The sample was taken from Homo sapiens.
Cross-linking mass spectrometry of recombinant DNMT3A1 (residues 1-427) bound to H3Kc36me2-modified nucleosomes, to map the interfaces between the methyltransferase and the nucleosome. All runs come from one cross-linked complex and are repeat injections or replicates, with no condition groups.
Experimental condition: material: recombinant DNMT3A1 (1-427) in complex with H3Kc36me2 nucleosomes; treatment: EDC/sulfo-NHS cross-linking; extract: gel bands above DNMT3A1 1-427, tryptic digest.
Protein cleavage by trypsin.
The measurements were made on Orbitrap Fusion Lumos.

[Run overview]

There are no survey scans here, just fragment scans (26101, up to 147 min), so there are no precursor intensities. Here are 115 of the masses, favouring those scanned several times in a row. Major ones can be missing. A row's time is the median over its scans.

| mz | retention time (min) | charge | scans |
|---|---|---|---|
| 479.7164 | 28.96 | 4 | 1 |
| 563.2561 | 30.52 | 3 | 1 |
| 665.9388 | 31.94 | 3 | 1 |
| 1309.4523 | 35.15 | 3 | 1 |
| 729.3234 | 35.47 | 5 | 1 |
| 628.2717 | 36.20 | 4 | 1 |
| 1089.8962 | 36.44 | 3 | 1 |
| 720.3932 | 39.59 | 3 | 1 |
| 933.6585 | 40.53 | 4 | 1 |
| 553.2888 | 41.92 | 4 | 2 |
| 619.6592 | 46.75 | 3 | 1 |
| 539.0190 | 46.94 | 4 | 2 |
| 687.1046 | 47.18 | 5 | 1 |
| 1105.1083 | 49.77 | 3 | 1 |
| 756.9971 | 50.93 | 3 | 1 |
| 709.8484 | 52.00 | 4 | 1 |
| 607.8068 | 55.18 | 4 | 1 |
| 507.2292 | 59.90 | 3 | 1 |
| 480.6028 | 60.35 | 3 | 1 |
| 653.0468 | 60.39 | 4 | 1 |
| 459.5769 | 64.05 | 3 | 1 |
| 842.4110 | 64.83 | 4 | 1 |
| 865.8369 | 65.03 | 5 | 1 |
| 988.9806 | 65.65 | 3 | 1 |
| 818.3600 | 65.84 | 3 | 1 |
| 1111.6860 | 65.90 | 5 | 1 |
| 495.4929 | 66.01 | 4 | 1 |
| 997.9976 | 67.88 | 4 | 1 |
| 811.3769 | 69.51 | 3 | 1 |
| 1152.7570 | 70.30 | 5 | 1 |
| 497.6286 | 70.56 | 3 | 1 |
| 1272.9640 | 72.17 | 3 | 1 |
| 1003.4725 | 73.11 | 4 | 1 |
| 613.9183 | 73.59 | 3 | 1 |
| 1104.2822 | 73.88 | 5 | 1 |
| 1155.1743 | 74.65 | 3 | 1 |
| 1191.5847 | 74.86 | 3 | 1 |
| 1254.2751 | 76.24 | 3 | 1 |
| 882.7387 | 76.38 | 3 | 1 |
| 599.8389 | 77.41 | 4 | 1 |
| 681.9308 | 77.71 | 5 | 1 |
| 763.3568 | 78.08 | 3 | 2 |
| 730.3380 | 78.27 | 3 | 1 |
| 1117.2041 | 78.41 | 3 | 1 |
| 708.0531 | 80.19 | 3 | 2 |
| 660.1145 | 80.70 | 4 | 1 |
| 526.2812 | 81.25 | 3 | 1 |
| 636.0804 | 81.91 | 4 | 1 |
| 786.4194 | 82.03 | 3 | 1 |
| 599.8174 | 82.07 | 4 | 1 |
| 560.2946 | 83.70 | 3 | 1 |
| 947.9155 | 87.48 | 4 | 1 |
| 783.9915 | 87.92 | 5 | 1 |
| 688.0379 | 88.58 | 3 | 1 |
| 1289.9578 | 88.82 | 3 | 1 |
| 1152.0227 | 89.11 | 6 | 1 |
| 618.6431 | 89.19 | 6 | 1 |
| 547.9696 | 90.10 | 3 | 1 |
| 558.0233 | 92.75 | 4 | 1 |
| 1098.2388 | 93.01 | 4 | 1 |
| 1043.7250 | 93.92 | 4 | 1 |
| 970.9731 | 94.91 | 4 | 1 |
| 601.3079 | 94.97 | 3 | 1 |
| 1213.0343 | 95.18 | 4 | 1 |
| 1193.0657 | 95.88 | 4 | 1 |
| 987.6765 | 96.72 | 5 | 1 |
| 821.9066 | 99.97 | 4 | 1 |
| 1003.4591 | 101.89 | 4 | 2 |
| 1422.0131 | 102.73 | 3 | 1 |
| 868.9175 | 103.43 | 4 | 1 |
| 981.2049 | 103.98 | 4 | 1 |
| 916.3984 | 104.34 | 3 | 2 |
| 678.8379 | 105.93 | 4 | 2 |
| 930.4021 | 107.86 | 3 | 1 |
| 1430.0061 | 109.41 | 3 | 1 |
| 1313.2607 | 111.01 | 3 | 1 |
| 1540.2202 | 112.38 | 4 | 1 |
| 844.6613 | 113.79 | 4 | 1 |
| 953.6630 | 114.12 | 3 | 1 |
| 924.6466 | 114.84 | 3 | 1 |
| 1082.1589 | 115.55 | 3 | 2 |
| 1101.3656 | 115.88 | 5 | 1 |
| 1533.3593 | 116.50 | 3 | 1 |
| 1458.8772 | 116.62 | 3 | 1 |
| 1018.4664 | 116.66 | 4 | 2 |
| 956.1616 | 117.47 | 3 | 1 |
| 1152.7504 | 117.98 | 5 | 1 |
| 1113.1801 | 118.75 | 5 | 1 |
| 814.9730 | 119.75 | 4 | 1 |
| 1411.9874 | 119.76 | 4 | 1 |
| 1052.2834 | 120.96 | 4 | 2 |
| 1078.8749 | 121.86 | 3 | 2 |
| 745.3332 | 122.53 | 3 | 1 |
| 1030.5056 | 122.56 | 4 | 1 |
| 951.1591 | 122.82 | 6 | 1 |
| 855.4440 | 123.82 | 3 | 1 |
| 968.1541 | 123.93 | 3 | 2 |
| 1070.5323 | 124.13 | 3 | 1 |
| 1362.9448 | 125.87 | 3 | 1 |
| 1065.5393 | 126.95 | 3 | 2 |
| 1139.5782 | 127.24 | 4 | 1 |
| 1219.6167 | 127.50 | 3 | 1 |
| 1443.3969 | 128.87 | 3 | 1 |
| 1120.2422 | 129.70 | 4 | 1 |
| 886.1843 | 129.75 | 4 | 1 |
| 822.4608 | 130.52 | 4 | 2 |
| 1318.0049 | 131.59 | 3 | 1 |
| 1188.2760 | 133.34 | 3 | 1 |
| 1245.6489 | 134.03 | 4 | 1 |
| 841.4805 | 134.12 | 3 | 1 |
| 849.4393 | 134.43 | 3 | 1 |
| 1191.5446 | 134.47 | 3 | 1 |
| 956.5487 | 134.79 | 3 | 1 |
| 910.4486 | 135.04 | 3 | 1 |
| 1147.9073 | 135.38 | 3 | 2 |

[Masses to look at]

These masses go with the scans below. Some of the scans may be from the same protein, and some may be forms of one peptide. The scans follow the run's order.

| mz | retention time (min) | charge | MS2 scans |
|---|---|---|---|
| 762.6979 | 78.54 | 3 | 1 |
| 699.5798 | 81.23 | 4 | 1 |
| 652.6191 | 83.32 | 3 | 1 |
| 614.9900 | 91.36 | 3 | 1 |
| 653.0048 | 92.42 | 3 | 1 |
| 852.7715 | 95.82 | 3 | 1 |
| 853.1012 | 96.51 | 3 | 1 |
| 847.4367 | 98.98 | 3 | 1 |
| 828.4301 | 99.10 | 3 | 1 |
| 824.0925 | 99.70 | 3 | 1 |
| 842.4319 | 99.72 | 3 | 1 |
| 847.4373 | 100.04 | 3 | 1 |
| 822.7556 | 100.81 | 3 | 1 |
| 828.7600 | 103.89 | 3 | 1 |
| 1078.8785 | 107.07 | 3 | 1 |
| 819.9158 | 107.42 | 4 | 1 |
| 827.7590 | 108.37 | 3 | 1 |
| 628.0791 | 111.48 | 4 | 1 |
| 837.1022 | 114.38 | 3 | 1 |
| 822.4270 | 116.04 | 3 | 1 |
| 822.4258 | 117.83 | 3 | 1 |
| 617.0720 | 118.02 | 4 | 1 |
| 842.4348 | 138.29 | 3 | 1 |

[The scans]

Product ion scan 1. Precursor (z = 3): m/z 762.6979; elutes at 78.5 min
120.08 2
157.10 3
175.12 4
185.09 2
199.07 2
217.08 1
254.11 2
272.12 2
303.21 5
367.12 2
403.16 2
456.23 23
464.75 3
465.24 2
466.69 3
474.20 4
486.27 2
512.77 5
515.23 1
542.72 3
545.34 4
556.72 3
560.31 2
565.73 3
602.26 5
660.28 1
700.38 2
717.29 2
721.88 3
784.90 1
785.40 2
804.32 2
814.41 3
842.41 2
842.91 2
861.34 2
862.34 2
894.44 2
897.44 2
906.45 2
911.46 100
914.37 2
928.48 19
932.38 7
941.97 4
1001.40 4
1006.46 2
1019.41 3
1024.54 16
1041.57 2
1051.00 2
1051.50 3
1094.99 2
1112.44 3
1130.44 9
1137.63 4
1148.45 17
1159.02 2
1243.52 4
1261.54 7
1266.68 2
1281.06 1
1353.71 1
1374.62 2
Ions assigned:
- 175.12: y1 +R
- 1266.68: y13
- 157.10: b2 +VG
- 861.34: b8
- 932.38: b9 +A
- 1019.41: b10 +S
- 1374.62: b14
- 911.46: y19-H2O++
- 914.37: b9-H2O
- 1001.40: b10-H2O
- 1130.44: b12-NH3
- 185.09: int(PS)
- 199.07: int(DT-H2O)
- 217.08: int(DT)
Best hit: VGEC(cam)DTQAASAGRAPSPTLGSPR as its M+1 isotope (25%)

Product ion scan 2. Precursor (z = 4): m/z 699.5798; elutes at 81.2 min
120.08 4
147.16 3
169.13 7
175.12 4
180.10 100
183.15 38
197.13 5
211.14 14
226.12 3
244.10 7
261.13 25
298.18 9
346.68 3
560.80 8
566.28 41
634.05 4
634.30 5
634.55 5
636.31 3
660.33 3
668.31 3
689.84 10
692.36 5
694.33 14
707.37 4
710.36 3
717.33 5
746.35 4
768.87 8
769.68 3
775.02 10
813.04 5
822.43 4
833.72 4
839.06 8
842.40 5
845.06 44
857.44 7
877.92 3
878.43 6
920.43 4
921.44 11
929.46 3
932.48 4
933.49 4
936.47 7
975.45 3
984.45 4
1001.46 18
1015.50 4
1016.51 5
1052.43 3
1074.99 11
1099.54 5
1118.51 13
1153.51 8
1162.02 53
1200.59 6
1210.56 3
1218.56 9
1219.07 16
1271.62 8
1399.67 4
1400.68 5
Ions assigned: -
Best hit: unassigned

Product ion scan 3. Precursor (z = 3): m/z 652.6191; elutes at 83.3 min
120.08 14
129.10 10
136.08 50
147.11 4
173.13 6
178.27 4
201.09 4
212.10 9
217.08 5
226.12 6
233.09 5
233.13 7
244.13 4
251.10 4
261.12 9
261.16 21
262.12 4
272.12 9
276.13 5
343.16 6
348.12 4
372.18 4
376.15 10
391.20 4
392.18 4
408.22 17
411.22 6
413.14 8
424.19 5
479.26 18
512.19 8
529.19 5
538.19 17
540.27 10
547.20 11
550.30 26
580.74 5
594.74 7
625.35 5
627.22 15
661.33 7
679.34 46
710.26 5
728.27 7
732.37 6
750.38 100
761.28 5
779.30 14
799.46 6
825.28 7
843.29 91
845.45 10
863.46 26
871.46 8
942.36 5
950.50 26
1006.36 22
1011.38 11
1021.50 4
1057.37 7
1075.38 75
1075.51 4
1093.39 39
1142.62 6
Ions assigned: -
Best hit: none found

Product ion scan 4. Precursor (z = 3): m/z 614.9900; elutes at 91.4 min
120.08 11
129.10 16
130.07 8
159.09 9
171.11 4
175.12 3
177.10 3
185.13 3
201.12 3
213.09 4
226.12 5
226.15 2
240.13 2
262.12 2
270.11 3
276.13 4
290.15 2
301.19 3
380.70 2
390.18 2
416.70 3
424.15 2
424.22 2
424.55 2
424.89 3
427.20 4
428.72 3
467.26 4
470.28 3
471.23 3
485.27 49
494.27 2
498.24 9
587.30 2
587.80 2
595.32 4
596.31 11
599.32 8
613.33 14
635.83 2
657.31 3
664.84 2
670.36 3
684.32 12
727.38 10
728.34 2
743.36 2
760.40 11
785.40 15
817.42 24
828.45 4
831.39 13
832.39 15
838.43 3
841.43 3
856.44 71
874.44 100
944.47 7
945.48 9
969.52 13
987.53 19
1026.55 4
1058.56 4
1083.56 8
Ions assigned:
- 301.19: y3 +GPK
- 485.27: y5 +PS
- 613.33: y6 +Q
- 760.40: y7 +F
- 380.70: y7++
- 817.42: y8 +G
- 874.44: y9 +G
- 987.53: y10 +L
- 494.27: y10++
- 1058.56: y11 +A
- 226.15: b2 +KP
- 470.28: b4 +MI
- 599.32: b5 +E
- 785.40: b6 +W
- 856.44: b7 +A
- 428.72: b7++
- 969.52: b8 +L
- 1026.55: b9 +G
- 1083.56: b10 +G
- 129.10: y1-H2O
- 467.26: y5-H2O
- 595.32: y6-H2O
- 596.31: y6-NH3
- 838.43: b7-H2O
- 828.45: a7
- 171.11: int(LG)
- 185.13: int(AL)
- 226.12: int(QP)
- 262.12: int(GGF)
- 276.13: int(FQ)
- 390.18: int(GGFQ)
- 471.23: int(PMIE)
- 657.31: int(PMIEW)
- 120.08: immonium F
- 159.09: immonium W
Best hit: KPMIEWALGGFQPSGPK (99%)

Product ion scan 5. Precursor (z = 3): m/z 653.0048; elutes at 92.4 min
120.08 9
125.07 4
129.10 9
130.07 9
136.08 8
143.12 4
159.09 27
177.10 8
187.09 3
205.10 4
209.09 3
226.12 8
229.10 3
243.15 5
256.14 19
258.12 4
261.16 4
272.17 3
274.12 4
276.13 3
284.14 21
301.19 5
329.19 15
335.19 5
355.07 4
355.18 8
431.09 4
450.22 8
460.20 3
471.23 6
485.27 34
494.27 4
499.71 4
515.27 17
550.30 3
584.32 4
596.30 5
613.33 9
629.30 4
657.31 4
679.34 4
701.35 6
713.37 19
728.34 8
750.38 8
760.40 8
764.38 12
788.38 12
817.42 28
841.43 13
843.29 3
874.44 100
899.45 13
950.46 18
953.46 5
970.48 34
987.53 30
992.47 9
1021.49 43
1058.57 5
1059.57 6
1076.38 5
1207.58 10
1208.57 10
Compared with scan 4, this peptide measures about 114.04 Da heavier. Shared peaks include scan 4's y5, y6, y7, y8, y9, y10, y10++ and y11. Moved by the same mass: that scan's b4 to 584.32 (b5 here), b5 to 713.37 (b6 here), b6 to 899.45 (b7 here), b7 to 970.48 (b8 here).
Ions assigned:
- 301.19: y3 +GPK
- 485.27: y5 +PS
- 613.33: y6 +Q
- 760.40: y7 +F
- 817.42: y8 +G
- 874.44: y9 +G
- 987.53: y10 +L
- 494.27: y10++
- 1058.57: y11 +A
- 243.15: b2 +NK
- 584.32: b5 +PMI
- 713.37: b6 +E
- 899.45: b7 +W
- 970.48: b8 +A
- 129.10: y1-H2O
- 596.30: y6-NH3
- 226.12: b2-NH3
- 953.46: b8-NH3
- 177.10: int(GF-CO)
- 205.10: int(GF)
- 229.10: int(PM)
- 258.12: int(WA)
- 276.13: int(FQ)
- 471.23: int(PMIE)
- 657.31: int(PMIEW)
- 728.34: int(PMIEWA)
- 120.08: immonium F
- 159.09: immonium W
- 1059.57: y11 isotope
Best hit: NKPMIEWALGGFQPSGPK (99%)

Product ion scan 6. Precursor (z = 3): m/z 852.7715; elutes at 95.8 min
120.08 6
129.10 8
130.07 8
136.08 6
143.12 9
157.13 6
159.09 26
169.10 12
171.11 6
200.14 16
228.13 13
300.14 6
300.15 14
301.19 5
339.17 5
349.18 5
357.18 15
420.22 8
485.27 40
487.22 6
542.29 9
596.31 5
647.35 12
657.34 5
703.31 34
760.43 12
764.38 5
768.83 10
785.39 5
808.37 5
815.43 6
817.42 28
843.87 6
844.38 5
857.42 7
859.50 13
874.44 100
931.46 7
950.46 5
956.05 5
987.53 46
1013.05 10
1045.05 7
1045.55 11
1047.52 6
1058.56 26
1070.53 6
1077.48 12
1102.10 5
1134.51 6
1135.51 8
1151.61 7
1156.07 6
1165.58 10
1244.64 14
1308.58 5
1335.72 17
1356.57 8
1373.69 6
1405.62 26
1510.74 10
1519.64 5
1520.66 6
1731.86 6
Compared with scan 5, the neutral mass is about 599.30 Da heavier. Shared peaks include scan 5's y3, y5, y8, y9, y10 and y11.
Ions assigned:
- 301.19: y3 +GPK
- 485.27: y5 +PS
- 817.42: y8 +GFQ
- 874.44: y9 +G
- 987.53: y10 +L
- 1058.56: y11 +A
- 1244.64: y12 +W
- 1373.69: y13 +E
- 228.13: b2 +(cam)-AV
- 357.18: b3 +E
- 1070.53: b9
- 785.39: b13++
- 129.10: y1-H2O
- 596.31: y6-NH3
- 857.42: y9-NH3
- 1156.07: y21-H2O++
- 339.17: b3-H2O
- 200.14: a2
- 143.12: int(LG-CO)
- 171.11: int(LG)
- 487.22: int(PM(ox)IE)
- 120.08: immonium F
- 159.09: immonium W
Best hit: (cam)-AVEVQNKPM(ox)IEWALGGFQPSGPK (50%); alternatively AVE(cam)VQNKPM(ox)IEWALGGFQPSGPK (10%); alternatively AVEVQNK(cam)PM(ox)IEWALGGFQPSGPK (5%)

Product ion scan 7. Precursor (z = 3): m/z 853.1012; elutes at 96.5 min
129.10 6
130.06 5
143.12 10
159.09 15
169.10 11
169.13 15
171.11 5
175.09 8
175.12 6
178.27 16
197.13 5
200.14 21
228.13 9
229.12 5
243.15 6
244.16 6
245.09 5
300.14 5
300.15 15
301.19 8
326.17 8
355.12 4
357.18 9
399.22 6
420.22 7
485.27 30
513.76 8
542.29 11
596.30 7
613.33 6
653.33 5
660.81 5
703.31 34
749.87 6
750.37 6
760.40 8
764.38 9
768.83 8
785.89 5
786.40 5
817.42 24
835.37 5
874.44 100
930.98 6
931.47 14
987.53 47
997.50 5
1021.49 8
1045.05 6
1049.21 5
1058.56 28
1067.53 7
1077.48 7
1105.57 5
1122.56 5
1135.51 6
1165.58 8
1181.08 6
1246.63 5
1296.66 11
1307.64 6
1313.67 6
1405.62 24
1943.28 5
Relative to scan 5, the neutral mass is about 600.29 Da heavier. The peaks in common include scan 5's y3, y5, y6, y7, y8, y9, y10 and y11.
Ions assigned:
- 244.16: y2 +PK
- 301.19: y3 +G
- 485.27: y5 +PS
- 613.33: y6 +Q
- 760.40: y7 +F
- 817.42: y8 +G
- 874.44: y9 +G
- 987.53: y10 +L
- 1058.56: y11 +A
- 171.11: b2 +AV
- 300.15: b3 +E
- 399.22: b4 +V
- 750.37: b12++
- 785.89: b13++ +A
- 129.10: y1-H2O
- 596.30: y6-NH3
- 143.12: a2
- 200.14: int(VQ-CO)
- 228.13: int(VQ)
- 229.12: int(VE)
- 245.09: int(PM(ox))
- 357.18: int(EVQ)
- 159.09: immonium W
Best hit: AVEVQNK(cm)PM(ox)IEWALGGFQPSGPK (60%)

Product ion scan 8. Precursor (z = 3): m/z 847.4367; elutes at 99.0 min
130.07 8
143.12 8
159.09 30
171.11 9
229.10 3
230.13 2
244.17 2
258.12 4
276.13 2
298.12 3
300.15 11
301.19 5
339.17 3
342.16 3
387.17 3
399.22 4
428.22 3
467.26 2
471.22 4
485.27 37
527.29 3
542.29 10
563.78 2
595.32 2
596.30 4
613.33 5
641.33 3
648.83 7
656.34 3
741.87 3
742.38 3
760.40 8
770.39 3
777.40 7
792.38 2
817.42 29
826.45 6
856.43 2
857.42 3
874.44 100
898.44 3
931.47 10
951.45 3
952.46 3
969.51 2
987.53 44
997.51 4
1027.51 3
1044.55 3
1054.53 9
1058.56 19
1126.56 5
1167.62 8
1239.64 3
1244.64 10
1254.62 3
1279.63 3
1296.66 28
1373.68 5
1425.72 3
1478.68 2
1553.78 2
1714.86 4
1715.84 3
Compared with scan 5, the neutral mass is about 583.30 Da heavier. The peaks in common include scan 5's y3, y5, y6, y7, y8, y9, y10 and y11. Moved by the same mass: that scan's b2 to 826.45 (b7 here), b5 to 1167.62 (b10 here), b6 to 1296.66 (b11 here), b8 to 1553.78 (b13 here).
Ions assigned:
- 244.17: y2 +PK
- 301.19: y3 +G
- 485.27: y5 +PS
- 613.33: y6 +Q
- 760.40: y7 +F
- 817.42: y8 +G
- 874.44: y9 +G
- 987.53: y10 +L
- 1058.56: y11 +A
- 1244.64: y12 +W
- 1373.68: y13 +E
- 1714.86: y16 +PMI
- 171.11: b2 +AV
- 300.15: b3 +E
- 399.22: b4 +V
- 527.29: b5 +Q
- 641.33: b6 +N
- 826.45: b7 +K(cam)
- 1054.53: b9 +PM
- 1167.62: b10 +I
- 1296.66: b11 +E
- 648.83: b11++
- 741.87: b12++ +W
- 1553.78: b13 +A
- 777.40: b13++
- 467.26: y5-H2O
- 595.32: y6-H2O
- 596.30: y6-NH3
- 856.43: y9-H2O
- 857.42: y9-NH3
- 969.51: y10-H2O
- 1279.63: b11-NH3
- 143.12: a2
- 229.10: int(PM)
- 230.13: int(WA-CO)
- 258.12: int(WA)
- 276.13: int(FQ)
- 339.17: int(PSGP)
- 387.17: int(EWA)
- 428.22: int(QNK(cam))
- 471.22: int(PMIE)
- 159.09: immonium W
- 742.38: b12++ isotope
Best hit: AVEVQNK(cam)PMIEWALGGFQPSGPK (90%)

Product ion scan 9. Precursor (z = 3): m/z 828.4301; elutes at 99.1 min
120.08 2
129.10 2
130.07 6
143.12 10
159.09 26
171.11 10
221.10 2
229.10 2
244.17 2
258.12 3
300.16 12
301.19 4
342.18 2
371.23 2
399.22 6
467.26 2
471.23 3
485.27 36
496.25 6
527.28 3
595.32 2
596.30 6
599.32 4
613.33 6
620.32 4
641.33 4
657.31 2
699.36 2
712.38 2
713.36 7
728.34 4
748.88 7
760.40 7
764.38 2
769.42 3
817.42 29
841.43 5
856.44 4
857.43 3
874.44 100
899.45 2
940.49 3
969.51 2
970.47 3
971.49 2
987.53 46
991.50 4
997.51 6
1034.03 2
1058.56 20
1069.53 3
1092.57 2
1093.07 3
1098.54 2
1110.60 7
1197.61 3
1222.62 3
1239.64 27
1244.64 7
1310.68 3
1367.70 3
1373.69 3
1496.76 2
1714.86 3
Against scan 8, the neutral mass is about 57.02 Da lighter. Recurring here: scan 8's y7, y8, y9, y10, y11, y12, y13 and y16. Moved by the same mass, divided by the ion's charge: that scan's b7 to 769.42, b9 to 997.51, b10 to 1110.60, b11 to 1239.64, b11++ to 620.32.
Ions assigned:
- 244.17: y2 +PK
- 301.19: y3 +G
- 485.27: y5 +PS
- 613.33: y6 +Q
- 760.40: y7 +F
- 817.42: y8 +G
- 874.44: y9 +G
- 987.53: y10 +L
- 1058.56: y11 +A
- 1244.64: y12 +W
- 1373.69: y13 +E
- 1714.86: y16 +PMI
- 1092.57: y20++
- 171.11: b2 +AV
- 300.16: b3 +E
- 399.22: b4 +V
- 527.28: b5 +Q
- 641.33: b6 +N
- 769.42: b7 +K
- 997.51: b9 +PM
- 1110.60: b10 +I
- 1239.64: b11 +E
- 620.32: b11++
- 713.36: b12++ +W
- 1496.76: b13 +A
- 748.88: b13++
- 129.10: y1-H2O
- 467.26: y5-H2O
- 595.32: y6-H2O
- 596.30: y6-NH3
- 856.44: y9-H2O
- 969.51: y10-H2O
- 1034.03: y19-H2O++
- 1197.61: y22-H2O++
- 1222.62: b11-NH3
- 991.50: b18-NH3++
- 143.12: a2
- 371.23: a4
- 229.10: int(PM)
- 258.12: int(WA)
- 342.18: int(PMI)
- 471.23: int(PMIE)
- 657.31: int(PMIEW)
- 728.34: int(PMIEWA)
- 120.08: immonium F
- 159.09: immonium W
- 1093.07: y20++ isotope
Best hit: AVEVQNKPMIEWALGGFQPSGPK (99%)

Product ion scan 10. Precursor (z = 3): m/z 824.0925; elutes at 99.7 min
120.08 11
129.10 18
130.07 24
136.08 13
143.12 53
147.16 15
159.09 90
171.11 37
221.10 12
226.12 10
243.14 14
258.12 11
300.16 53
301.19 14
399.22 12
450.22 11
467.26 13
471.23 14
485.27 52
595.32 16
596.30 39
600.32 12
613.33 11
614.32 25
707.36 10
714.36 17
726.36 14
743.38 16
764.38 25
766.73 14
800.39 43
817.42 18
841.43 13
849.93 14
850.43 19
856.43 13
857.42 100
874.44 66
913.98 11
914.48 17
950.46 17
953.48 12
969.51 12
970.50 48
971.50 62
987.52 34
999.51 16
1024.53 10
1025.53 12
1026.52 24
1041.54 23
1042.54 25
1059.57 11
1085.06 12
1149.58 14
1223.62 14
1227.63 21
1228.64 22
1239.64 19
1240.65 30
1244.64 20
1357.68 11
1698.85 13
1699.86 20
Ions assigned:
- 301.19: y3 +GPK
- 485.27: y5 +PS
- 613.33: y6 +Q
- 817.42: y8 +GF
- 874.44: y9 +G
- 987.52: y10 +L
- 1244.64: y12 +WA
- 129.10: y1-H2O
- 467.26: y5-H2O
- 595.32: y6-H2O
- 596.30: y6-NH3
- 800.39: y8-NH3
- 856.43: y9-H2O
- 857.42: y9-NH3
- 969.51: y10-H2O
- 970.50: y10-NH3
- 1041.54: y11-NH3
- 143.12: int(LG-CO)
- 171.11: int(LG)
- 226.12: int(QP)
- 243.14: int(NK)
- 258.12: int(WA)
- 120.08: immonium F
- 159.09: immonium W
- 1042.54: y11-NH3 isotope
Best hit: (ac)-VEVQNKPM(ox)IEWALGGFQPSGPK (50%); alternatively VEVQNK(ac)PM(ox)IEWALGGFQPSGPK (40%)

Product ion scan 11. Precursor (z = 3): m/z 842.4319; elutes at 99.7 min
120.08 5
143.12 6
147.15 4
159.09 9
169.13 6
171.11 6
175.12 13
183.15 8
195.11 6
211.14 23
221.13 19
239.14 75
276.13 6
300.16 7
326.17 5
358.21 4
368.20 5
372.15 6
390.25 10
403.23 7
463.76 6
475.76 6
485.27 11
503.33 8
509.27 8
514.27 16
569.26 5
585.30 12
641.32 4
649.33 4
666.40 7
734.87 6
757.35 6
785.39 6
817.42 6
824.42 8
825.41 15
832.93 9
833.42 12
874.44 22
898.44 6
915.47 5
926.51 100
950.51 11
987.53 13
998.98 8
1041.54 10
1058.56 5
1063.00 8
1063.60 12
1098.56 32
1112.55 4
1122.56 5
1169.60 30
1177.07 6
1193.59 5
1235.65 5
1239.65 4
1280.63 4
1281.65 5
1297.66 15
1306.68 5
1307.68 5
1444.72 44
Ions assigned:
- 485.27: y5
- 817.42: y8 +GFQ
- 874.44: y9 +G
- 987.53: y10 +L
- 1058.56: y11 +A
- 171.11: b2 +AV
- 300.16: b3 +E
- 641.32: b6 +VQN
- 1281.65: b11
- 1041.54: y11-NH3
- 509.27: b5-H2O
- 143.12: a2
- 120.08: immonium F
- 159.09: immonium W
Best hit: AVEVQNK(ac)PMIEWALGGFQPSGPK (30%)

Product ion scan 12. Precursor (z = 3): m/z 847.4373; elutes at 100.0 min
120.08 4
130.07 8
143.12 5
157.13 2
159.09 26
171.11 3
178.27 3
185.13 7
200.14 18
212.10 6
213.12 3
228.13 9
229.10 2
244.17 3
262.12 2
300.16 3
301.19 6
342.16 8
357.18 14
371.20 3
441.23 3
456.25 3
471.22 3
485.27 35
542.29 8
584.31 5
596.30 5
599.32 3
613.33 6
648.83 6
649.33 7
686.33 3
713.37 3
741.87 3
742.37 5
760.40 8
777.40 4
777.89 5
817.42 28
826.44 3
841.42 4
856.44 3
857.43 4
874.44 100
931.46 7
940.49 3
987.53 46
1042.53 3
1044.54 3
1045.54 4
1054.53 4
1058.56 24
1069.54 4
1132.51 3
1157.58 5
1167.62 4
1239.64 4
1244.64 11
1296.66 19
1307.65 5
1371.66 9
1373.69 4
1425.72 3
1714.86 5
Same precursor as scan 8. A modification may sit on another residue here, which would move the fragments between the two sites. The peaks in common include that scan's y7, y8, y9, y10, y11, y12, y13 and y16.
Ions assigned:
- 244.17: y2 +PK
- 301.19: y3 +G
- 485.27: y5 +PS
- 613.33: y6 +Q
- 760.40: y7 +F
- 817.42: y8 +G
- 874.44: y9 +G
- 987.53: y10 +L
- 1058.56: y11 +A
- 1244.64: y12 +W
- 1373.69: y13 +E
- 1714.86: y16 +PMI
- 228.13: b2 +(cam)-AV
- 357.18: b3 +E
- 456.25: b4 +V
- 826.44: b7 +QNK
- 1054.53: b9 +PM
- 1167.62: b10 +I
- 1296.66: b11 +E
- 648.83: b11++
- 741.87: b12++ +W
- 777.40: b13++ +A
- 596.30: y6-NH3
- 856.44: y9-H2O
- 200.14: a2
- 143.12: int(LG-CO)
- 157.13: int(AL-CO)
- 171.11: int(LG)
- 185.13: int(AL)
- 229.10: int(PM)
- 262.12: int(GGF)
- 371.20: int(QNK)
- 471.22: int(PMIE)
- 120.08: immonium F
- 159.09: immonium W
- 649.33: b11++ isotope
- 742.37: b12++ isotope
- 777.89: b13++ isotope
Best hit: (cam)-AVEVQNKPMIEWALGGFQPSGPK (55%); alternatively AVE(cam)VQNKPMIEWALGGFQPSGPK (10%)

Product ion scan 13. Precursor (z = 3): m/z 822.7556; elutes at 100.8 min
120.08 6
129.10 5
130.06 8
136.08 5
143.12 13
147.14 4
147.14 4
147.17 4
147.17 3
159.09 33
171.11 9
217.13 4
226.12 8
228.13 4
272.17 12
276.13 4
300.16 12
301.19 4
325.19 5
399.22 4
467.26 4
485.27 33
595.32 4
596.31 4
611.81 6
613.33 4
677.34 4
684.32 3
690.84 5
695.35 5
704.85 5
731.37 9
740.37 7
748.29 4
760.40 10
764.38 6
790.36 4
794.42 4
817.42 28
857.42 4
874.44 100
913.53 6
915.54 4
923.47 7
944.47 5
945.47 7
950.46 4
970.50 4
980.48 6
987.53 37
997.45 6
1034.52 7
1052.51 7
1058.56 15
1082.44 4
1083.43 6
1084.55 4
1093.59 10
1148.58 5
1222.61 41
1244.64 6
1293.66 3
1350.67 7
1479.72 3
Relative to scan 9, the neutral mass is about 17.02 Da lighter. Shared peaks include that scan's y5, y6, y7, y8, y9, y10, y11 and y12. Moved by the same mass, divided by the ion's charge: scan 9's b9 to 980.48, b11 to 1222.61, b11++ to 611.81, b12++ to 704.85, b13 to 1479.72.
Ions assigned:
- 301.19: y3 +GPK
- 485.27: y5 +PS
- 613.33: y6 +Q
- 760.40: y7 +F
- 817.42: y8 +G
- 874.44: y9 +G
- 987.53: y10 +L
- 1058.56: y11 +A
- 1244.64: y12 +W
- 1034.52: y19++
- 1148.58: y21++ +EV
- 171.11: b2 +AV
- 300.16: b3 +E
- 399.22: b4 +V
- 980.48: b9
- 1222.61: b11 +IE
- 611.81: b11++
- 704.85: b12++ +W
- 1479.72: b13 +A
- 740.37: b13++
- 129.10: y1-H2O
- 467.26: y5-H2O
- 595.32: y6-H2O
- 596.31: y6-NH3
- 857.42: y9-NH3
- 731.37: b13-H2O++
- 143.12: a2
- 226.12: int(N(-nh3)K)
- 228.13: int(VQ)
- 276.13: int(FQ)
- 120.08: immonium F
- 159.09: immonium W
Best hit: AVEVQN(-nh3)KPMIEWALGGFQPSGPK (50%); alternatively AVEVQ(-nh3)NKPMIEWALGGFQPSGPK (20%)

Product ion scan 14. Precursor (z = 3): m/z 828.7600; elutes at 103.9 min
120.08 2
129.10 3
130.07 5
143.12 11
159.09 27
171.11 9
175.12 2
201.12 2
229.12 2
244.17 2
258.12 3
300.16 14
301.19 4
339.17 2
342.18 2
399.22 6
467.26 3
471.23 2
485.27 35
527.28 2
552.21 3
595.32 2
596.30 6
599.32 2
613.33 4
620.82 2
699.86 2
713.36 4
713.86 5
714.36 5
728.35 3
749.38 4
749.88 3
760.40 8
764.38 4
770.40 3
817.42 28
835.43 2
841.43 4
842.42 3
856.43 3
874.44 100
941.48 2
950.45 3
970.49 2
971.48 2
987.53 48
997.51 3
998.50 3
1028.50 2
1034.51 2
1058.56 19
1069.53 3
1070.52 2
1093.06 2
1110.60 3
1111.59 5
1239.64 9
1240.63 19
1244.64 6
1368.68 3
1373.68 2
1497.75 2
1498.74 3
Against scan 9, the neutral mass is about 0.99 Da heavier. Shared peaks include that scan's y6, y7, y8, y9, y10, y11, y12 and y13. Moved by the same mass, divided by the ion's charge: scan 9's b7 to 770.40, b9 to 998.50, b10 to 1111.59, b11 to 1240.63, b11++ to 620.82.
Ions assigned:
- 244.17: y2 +PK
- 301.19: y3 +G
- 485.27: y5 +PS
- 613.33: y6 +Q
- 760.40: y7 +F
- 817.42: y8 +G
- 874.44: y9 +G
- 987.53: y10 +L
- 1058.56: y11 +A
- 1244.64: y12 +W
- 1373.68: y13 +E
- 1093.06: y20++
- 171.11: b2 +AV
- 300.16: b3 +E
- 399.22: b4 +V
- 527.28: b5 +Q
- 770.40: b7 +N(deam)K
- 998.50: b9 +PM
- 1111.59: b10 +I
- 1240.63: b11 +E
- 620.82: b11++
- 713.86: b12++ +W
- 1497.75: b13 +A
- 749.38: b13++
- 129.10: y1-H2O
- 467.26: y5-H2O
- 595.32: y6-H2O
- 596.30: y6-NH3
- 856.43: y9-H2O
- 970.49: y10-NH3
- 1034.51: y19-H2O++
- 143.12: a2
- 201.12: int(VE-CO)
- 229.12: int(VE)
- 258.12: int(WA)
- 339.17: int(PSGP)
- 342.18: int(PMI)
- 471.23: int(PMIE)
- 728.35: int(PMIEWA)
- 120.08: immonium F
- 159.09: immonium W
- 714.36: b12++ isotope
- 1498.74: b13 isotope
Best hit: AVEVQN(deam)KPMIEWALGGFQPSGPK (95%)

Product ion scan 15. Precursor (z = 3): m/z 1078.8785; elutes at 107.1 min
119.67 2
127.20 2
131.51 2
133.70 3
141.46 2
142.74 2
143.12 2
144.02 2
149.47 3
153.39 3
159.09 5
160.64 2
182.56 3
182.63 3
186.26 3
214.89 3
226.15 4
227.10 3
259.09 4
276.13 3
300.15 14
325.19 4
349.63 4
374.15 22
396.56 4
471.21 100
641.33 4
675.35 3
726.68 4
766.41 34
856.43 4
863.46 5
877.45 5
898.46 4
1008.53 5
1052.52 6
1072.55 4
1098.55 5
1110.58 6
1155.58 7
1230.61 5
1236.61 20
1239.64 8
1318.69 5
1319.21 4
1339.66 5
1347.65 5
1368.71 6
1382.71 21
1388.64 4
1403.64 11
Compared with scan 9, this peptide measures about 751.35 Da heavier. Shared peaks include that scan's b3, b6, b10 and b11. Moved by the same mass: scan 9's y3 to 1052.52 (y10 here), y5 to 1236.61 (y12 here).
Ions assigned:
- 374.15: y3 +PEE
- 471.21: y4 +P
- 898.46: y8
- 1052.52: y10 +GP
- 1236.61: y12 +PS
- 300.15: b3 +AVE
- 641.33: b6 +VQN
- 1110.58: b10
- 1239.64: b11 +E
- 1382.71: b26++
- 259.09: y2-H2O
- 1347.65: y13-NH3
- 143.12: a2
- 226.15: int(KP)
- 227.10: int(EP)
- 276.13: int(FQ)
- 159.09: immonium W
Best hit: AVEVQNKPMIEWALGGFQPSGPKGLEPPEE (90%)

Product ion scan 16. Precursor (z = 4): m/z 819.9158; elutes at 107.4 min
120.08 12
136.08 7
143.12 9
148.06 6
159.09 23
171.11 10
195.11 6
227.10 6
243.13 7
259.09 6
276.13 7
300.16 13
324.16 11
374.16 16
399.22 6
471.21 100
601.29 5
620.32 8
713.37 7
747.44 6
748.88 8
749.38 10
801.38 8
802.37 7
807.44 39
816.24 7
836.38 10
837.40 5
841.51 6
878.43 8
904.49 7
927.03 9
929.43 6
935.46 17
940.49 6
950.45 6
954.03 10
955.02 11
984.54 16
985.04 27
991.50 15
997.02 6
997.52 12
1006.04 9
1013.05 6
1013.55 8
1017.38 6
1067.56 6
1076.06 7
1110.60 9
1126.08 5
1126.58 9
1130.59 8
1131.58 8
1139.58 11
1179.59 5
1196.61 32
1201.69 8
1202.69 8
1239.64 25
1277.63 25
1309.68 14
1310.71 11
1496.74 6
Against scan 15, the neutral mass is about 42.02 Da heavier. Recurring here: that scan's b3, b10, b11, y3 and y4.
Ions assigned:
- 148.06: y1 +E
- 374.16: y3 +PE
- 471.21: y4 +P
- 171.11: b2 +AV
- 300.16: b3 +E
- 399.22: b4 +V
- 1110.60: b10
- 1239.64: b11 +E
- 620.32: b11++
- 713.37: b12++ +W
- 748.88: b13++ +A
- 259.09: y2-H2O
- 991.50: b18-NH3++
- 143.12: a2
- 324.16: int(EPP)
- 120.08: immonium F
- 159.09: immonium W
- 749.38: b13++ isotope
Best hit: AVEVQNKPMIEWALGGFQPSGPK(ac)GLEPPEE (90%)

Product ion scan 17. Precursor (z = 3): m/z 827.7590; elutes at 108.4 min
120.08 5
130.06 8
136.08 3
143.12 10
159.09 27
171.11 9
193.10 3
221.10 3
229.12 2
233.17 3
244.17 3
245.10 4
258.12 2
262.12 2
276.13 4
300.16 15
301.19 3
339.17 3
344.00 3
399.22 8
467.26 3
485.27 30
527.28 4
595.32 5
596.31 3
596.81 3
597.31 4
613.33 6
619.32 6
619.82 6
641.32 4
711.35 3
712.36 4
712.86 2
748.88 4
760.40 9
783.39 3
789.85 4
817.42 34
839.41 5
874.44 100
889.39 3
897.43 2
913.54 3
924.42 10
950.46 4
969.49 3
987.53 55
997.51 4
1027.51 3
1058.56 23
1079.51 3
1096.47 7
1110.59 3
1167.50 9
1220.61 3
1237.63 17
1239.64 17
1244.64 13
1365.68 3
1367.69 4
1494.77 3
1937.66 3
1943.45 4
Against scan 9, this peptide measures about 2.01 Da lighter. Shared peaks include that scan's y5, y6, y7, y8, y9, y10, y11 and y12. Moved by the same mass, divided by the ion's charge: that scan's b11 to 1237.63, b11++ to 619.32.
Ions assigned:
- 244.17: y2 +PK
- 301.19: y3 +G
- 485.27: y5 +PS
- 613.33: y6 +Q
- 760.40: y7 +F
- 817.42: y8 +G
- 874.44: y9 +G
- 987.53: y10 +L
- 1058.56: y11 +A
- 1244.64: y12 +W
- 171.11: b2 +AV
- 300.16: b3 +E
- 399.22: b4 +V
- 527.28: b5 +Q
- 641.32: b6 +N
- 1237.63: b11
- 619.32: b11++
- 467.26: y5-H2O
- 595.32: y6-H2O
- 596.31: y6-NH3
- 969.49: y18-NH3++
- 1220.61: b11-NH3
- 143.12: a2
- 229.12: int(VE)
- 245.10: int(PM(ox))
- 258.12: int(WA)
- 262.12: int(GGF)
- 276.13: int(FQ)
- 339.17: int(PSGP)
- 120.08: immonium F
- 159.09: immonium W
- 619.82: b11++ isotope
Best hit: AVEVQNKPM(ox)IE(-h2o)WALGGFQPSGPK (85%)

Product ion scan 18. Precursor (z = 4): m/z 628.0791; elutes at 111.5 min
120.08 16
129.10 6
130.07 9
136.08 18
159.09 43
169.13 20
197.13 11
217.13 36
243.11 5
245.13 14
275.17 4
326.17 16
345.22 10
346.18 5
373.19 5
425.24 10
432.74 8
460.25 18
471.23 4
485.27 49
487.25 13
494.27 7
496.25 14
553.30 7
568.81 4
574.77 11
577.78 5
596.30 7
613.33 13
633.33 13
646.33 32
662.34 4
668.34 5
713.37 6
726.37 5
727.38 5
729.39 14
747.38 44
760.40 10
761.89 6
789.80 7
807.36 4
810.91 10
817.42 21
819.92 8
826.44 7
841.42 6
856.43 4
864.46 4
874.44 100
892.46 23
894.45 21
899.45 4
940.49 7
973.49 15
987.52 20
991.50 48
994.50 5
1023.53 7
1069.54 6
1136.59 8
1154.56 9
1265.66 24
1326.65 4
Relative to scan 9, this peptide measures about 26.02 Da heavier. Recurring here: that scan's y5, y6, y7, y8, y9 and y10. Shifted by that mass: that scan's b2 to 197.13, b3 to 326.17, b4 to 425.24, b5 to 553.30, b9 to 1023.53.
Ions assigned:
- 485.27: y5
- 613.33: y6 +Q
- 760.40: y7 +F
- 817.42: y8 +G
- 874.44: y9 +G
- 987.52: y10 +L
- 494.27: y10++
- 197.13: b2 +(+26)-AV
- 326.17: b3 +E
- 425.24: b4 +V
- 553.30: b5 +Q
- 1023.53: b9
- 568.81: b10++ +I
- 1265.66: b11 +E
- 633.33: b11++
- 726.37: b12++ +W
- 761.89: b13++ +A
- 129.10: y1-H2O
- 596.30: y6-NH3
- 856.43: y9-H2O
- 169.13: a2
- 373.19: int(FQP)
- 471.23: int(PMIE)
- 120.08: immonium F
- 159.09: immonium W
Best hit: (+26)-AVEVQNKPMIEWALGGFQPSGPK (55%)

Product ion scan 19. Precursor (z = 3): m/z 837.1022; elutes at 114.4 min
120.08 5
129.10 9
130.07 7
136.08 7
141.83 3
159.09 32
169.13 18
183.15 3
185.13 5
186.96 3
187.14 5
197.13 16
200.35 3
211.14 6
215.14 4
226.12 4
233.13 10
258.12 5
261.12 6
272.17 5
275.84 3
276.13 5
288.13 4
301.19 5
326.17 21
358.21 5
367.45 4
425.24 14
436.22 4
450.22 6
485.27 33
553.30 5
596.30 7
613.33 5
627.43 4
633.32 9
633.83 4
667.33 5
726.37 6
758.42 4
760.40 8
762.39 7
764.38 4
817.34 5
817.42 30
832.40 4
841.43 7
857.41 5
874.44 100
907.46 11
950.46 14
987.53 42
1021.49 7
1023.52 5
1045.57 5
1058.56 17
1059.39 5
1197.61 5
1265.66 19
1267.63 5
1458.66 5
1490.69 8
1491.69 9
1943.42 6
Against scan 9, the neutral mass is about 26.02 Da heavier. Shared peaks include that scan's y3, y5, y6, y7, y8, y9, y10 and y11. Moved by the same mass: scan 9's b2 to 197.13, b3 to 326.17, b4 to 425.24, b5 to 553.30, b6 to 667.33.
Ions assigned:
- 301.19: y3 +GPK
- 485.27: y5 +PS
- 613.33: y6 +Q
- 760.40: y7 +F
- 817.42: y8 +G
- 874.44: y9 +G
- 987.53: y10 +L
- 1058.56: y11 +A
- 197.13: b2 +(+26)-AV
- 326.17: b3 +E
- 425.24: b4 +V
- 553.30: b5 +Q
- 667.33: b6 +N
- 1023.52: b9 +KPM
- 1265.66: b11 +IE
- 633.32: b11++
- 726.37: b12++ +W
- 129.10: y1-H2O
- 596.30: y6-NH3
- 857.41: y9-NH3
- 1197.61: y22-H2O++
- 169.13: a2
- 185.13: int(AL)
- 226.12: int(QP)
- 258.12: int(WA)
- 276.13: int(FQ)
- 120.08: immonium F
- 159.09: immonium W
Best hit: (+26)-AVEVQNKPMIEWALGGFQPSGPK (85%)

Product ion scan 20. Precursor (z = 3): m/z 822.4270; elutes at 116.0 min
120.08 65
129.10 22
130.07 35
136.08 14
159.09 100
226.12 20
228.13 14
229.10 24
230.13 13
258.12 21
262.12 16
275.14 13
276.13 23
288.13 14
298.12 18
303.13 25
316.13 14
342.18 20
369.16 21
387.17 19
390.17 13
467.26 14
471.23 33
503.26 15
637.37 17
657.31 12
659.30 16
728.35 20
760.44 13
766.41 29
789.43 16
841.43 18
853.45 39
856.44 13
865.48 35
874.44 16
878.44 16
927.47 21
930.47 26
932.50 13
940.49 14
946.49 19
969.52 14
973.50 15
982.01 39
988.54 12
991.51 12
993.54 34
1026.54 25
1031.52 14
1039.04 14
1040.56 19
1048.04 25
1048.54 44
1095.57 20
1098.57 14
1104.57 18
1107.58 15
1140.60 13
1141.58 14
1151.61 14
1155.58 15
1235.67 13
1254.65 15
Ions assigned: -
Best hit: none found

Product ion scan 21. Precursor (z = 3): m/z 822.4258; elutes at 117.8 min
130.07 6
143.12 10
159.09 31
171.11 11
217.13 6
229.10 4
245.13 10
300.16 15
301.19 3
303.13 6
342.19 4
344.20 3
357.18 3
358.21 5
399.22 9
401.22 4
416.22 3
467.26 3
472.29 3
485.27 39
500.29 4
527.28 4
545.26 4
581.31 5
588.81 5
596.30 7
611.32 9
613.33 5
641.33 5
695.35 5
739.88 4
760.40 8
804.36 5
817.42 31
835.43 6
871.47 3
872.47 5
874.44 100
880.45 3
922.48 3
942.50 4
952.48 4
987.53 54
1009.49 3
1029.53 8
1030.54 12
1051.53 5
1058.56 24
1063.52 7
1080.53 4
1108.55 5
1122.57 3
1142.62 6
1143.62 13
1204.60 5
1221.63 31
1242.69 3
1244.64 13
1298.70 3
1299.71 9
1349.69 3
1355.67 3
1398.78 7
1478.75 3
Relative to scan 17, this peptide measures about 16.00 Da lighter. Recurring here: scan 17's y5, y6, y7, y8, y9, y10, y11 and y12. Shifted by that mass, divided by the ion's charge: scan 17's b11 to 1221.63, b11++ to 611.32.
Ions assigned:
- 301.19: y3 +GPK
- 485.27: y5 +PS
- 613.33: y6 +Q
- 760.40: y7 +F
- 817.42: y8 +G
- 874.44: y9 +G
- 987.53: y10 +L
- 1058.56: y11 +A
- 1244.64: y12 +W
- 1355.67: y13 +E(-h2o)
- 171.11: b2 +AV
- 300.16: b3 +E
- 399.22: b4 +V
- 527.28: b5 +Q
- 641.33: b6 +N
- 1221.63: b11
- 611.32: b11++
- 1478.75: b13 +WA
- 739.88: b13++
- 467.26: y5-H2O
- 596.30: y6-NH3
- 1204.60: b11-NH3
- 695.35: b12-H2O++
- 143.12: a2
- 229.10: int(PM)
- 342.19: int(PMI)
- 357.18: int(EVQ)
- 159.09: immonium W
Best hit: AVEVQNKPMIE(-h2o)WALGGFQPSGPK (85%)

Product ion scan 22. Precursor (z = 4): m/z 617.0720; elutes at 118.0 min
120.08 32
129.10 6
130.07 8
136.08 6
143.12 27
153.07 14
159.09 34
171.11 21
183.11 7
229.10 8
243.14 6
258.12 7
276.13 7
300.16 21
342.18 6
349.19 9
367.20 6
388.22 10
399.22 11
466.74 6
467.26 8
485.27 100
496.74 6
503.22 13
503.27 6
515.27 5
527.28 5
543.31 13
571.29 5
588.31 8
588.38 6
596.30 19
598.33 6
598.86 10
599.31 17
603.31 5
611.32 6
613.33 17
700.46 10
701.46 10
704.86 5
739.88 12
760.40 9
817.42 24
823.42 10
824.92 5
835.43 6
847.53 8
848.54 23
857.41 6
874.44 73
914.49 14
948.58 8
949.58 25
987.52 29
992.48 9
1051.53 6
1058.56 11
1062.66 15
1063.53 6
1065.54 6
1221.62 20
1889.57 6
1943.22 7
The same neutral mass as scan 21, at another charge and at about the same time. Recurring here: that scan's b13++, y5, y6, y7, y8, y9, y10 and y11.
Ions assigned:
- 388.22: y4
- 485.27: y5 +P
- 243.14: y5++
- 613.33: y6 +Q
- 760.40: y7 +F
- 817.42: y8 +G
- 874.44: y9 +G
- 987.52: y10 +L
- 1058.56: y11 +A
- 599.31: y22++++
- 171.11: b2 +AV
- 300.16: b3 +E
- 399.22: b4 +V
- 527.28: b5 +Q
- 1221.62: b11
- 611.32: b11++
- 739.88: b13++ +WA
- 129.10: y1-H2O
- 467.26: y5-H2O
- 596.30: y6-NH3
- 857.41: y9-NH3
- 143.12: a2
- 229.10: int(PM)
- 258.12: int(WA)
- 276.13: int(FQ)
- 342.18: int(PMI)
- 120.08: immonium F
- 159.09: immonium W
Best hit: AVEVQNKPMIE(-h2o)WALGGFQPSGPK (80%)

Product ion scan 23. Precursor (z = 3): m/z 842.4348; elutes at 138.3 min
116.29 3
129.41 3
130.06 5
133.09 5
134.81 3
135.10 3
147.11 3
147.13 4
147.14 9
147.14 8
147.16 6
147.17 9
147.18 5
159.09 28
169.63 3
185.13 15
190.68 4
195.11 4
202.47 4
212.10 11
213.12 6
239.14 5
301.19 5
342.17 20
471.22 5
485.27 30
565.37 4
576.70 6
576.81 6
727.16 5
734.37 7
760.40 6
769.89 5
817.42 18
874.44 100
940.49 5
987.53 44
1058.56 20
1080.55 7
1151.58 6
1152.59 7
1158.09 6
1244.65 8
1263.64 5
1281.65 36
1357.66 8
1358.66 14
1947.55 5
Relative to scan 8, this peptide measures about 15.01 Da lighter. The peaks in common include that scan's y3, y5, y7, y8, y9, y10, y11 and y12. Moved by the same mass, divided by the ion's charge: scan 8's b10 to 1152.59, b11 to 1281.65, b12++ to 734.37, b13++ to 769.89.
Ions assigned:
- 147.11: y1 +K
- 301.19: y3 +GP
- 485.27: y5 +PS
- 760.40: y7 +FQ
- 817.42: y8 +G
- 874.44: y9 +G
- 987.53: y10 +L
- 1058.56: y11 +A
- 1244.65: y12 +W
- 213.12: b2 +(ac)-AV
- 342.17: b3 +E
- 1152.59: b10
- 576.81: b10++
- 1281.65: b11 +E
- 734.37: b12++ +W
- 769.89: b13++ +A
- 195.11: b2-H2O
- 1263.64: b11-H2O
- 185.13: a2
- 471.22: int(EVQN)
- 159.09: immonium W
Best hit: (ac)-AVEVQNKPMIEWALGGFQPSGPK (75%)

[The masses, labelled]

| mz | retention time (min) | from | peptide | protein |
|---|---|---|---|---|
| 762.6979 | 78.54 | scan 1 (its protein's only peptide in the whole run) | VGEC(cam)DTQAASAGRAPSPTLGSPR as its M+1 isotope (only a guess) | KIF26A, if the peptide is right (rests on one peptide) |
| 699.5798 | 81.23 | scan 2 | no label | - |
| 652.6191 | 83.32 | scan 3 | no label | - |
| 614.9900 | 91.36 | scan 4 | KPMIEWALGGFQPSGPK | DNMT3A |
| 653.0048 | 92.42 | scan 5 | NKPMIEWALGGFQPSGPK | DNMT3A |
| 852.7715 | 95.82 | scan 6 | (cam)-AVEVQNKPM(ox)IEWALGGFQPSGPK (uncertain) | DNMT3A, if the peptide is right |
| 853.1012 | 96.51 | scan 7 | AVEVQNK(cm)PM(ox)IEWALGGFQPSGPK (uncertain) | DNMT3A, if the peptide is right |
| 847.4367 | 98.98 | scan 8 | AVEVQNK(cam)PMIEWALGGFQPSGPK | DNMT3A |
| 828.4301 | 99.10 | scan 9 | AVEVQNKPMIEWALGGFQPSGPK | DNMT3A |
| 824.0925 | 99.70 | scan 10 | (ac)-VEVQNKPM(ox)IEWALGGFQPSGPK (site uncertain) | DNMT3A |
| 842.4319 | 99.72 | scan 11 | AVEVQNK(ac)PMIEWALGGFQPSGPK (only a guess) | DNMT3A, if the peptide is right |
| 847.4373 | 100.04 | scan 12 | (cam)-AVEVQNKPMIEWALGGFQPSGPK (uncertain) | DNMT3A, if the peptide is right |
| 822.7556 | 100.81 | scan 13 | AVEVQN(-nh3)KPMIEWALGGFQPSGPK (uncertain) | DNMT3A, if the peptide is right |
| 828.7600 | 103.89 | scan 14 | AVEVQN(deam)KPMIEWALGGFQPSGPK | DNMT3A |
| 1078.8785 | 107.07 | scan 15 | AVEVQNKPMIEWALGGFQPSGPKGLEPPEE | DNMT3A |
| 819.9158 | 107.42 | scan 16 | AVEVQNKPMIEWALGGFQPSGPK(ac)GLEPPEE | DNMT3A |
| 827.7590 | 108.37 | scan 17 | AVEVQNKPM(ox)IE(-h2o)WALGGFQPSGPK | DNMT3A |
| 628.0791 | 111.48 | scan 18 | (+26)-AVEVQNKPMIEWALGGFQPSGPK (uncertain) | DNMT3A, if the peptide is right |
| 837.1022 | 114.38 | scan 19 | (+26)-AVEVQNKPMIEWALGGFQPSGPK | DNMT3A |
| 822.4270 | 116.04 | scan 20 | no label | - |
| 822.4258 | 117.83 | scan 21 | AVEVQNKPMIE(-h2o)WALGGFQPSGPK | DNMT3A |
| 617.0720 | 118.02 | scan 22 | AVEVQNKPMIE(-h2o)WALGGFQPSGPK (uncertain) | DNMT3A, if the peptide is right |
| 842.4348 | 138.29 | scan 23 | (ac)-AVEVQNKPMIEWALGGFQPSGPK (uncertain) | DNMT3A, if the peptide is right |

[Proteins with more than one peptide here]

- Scans 4, 5, 8, 9, 10, 14, 15, 16, 17, 19 and 21: 5 peptides of DNA (cytosine-5)-methyltransferase 3A (DNMT3A, Q9Y6K1). These scans cover residues 398-427 of its 912 residues. Scans 6, 7, 11, 12, 13, 18, 22 and 23 may belong here too.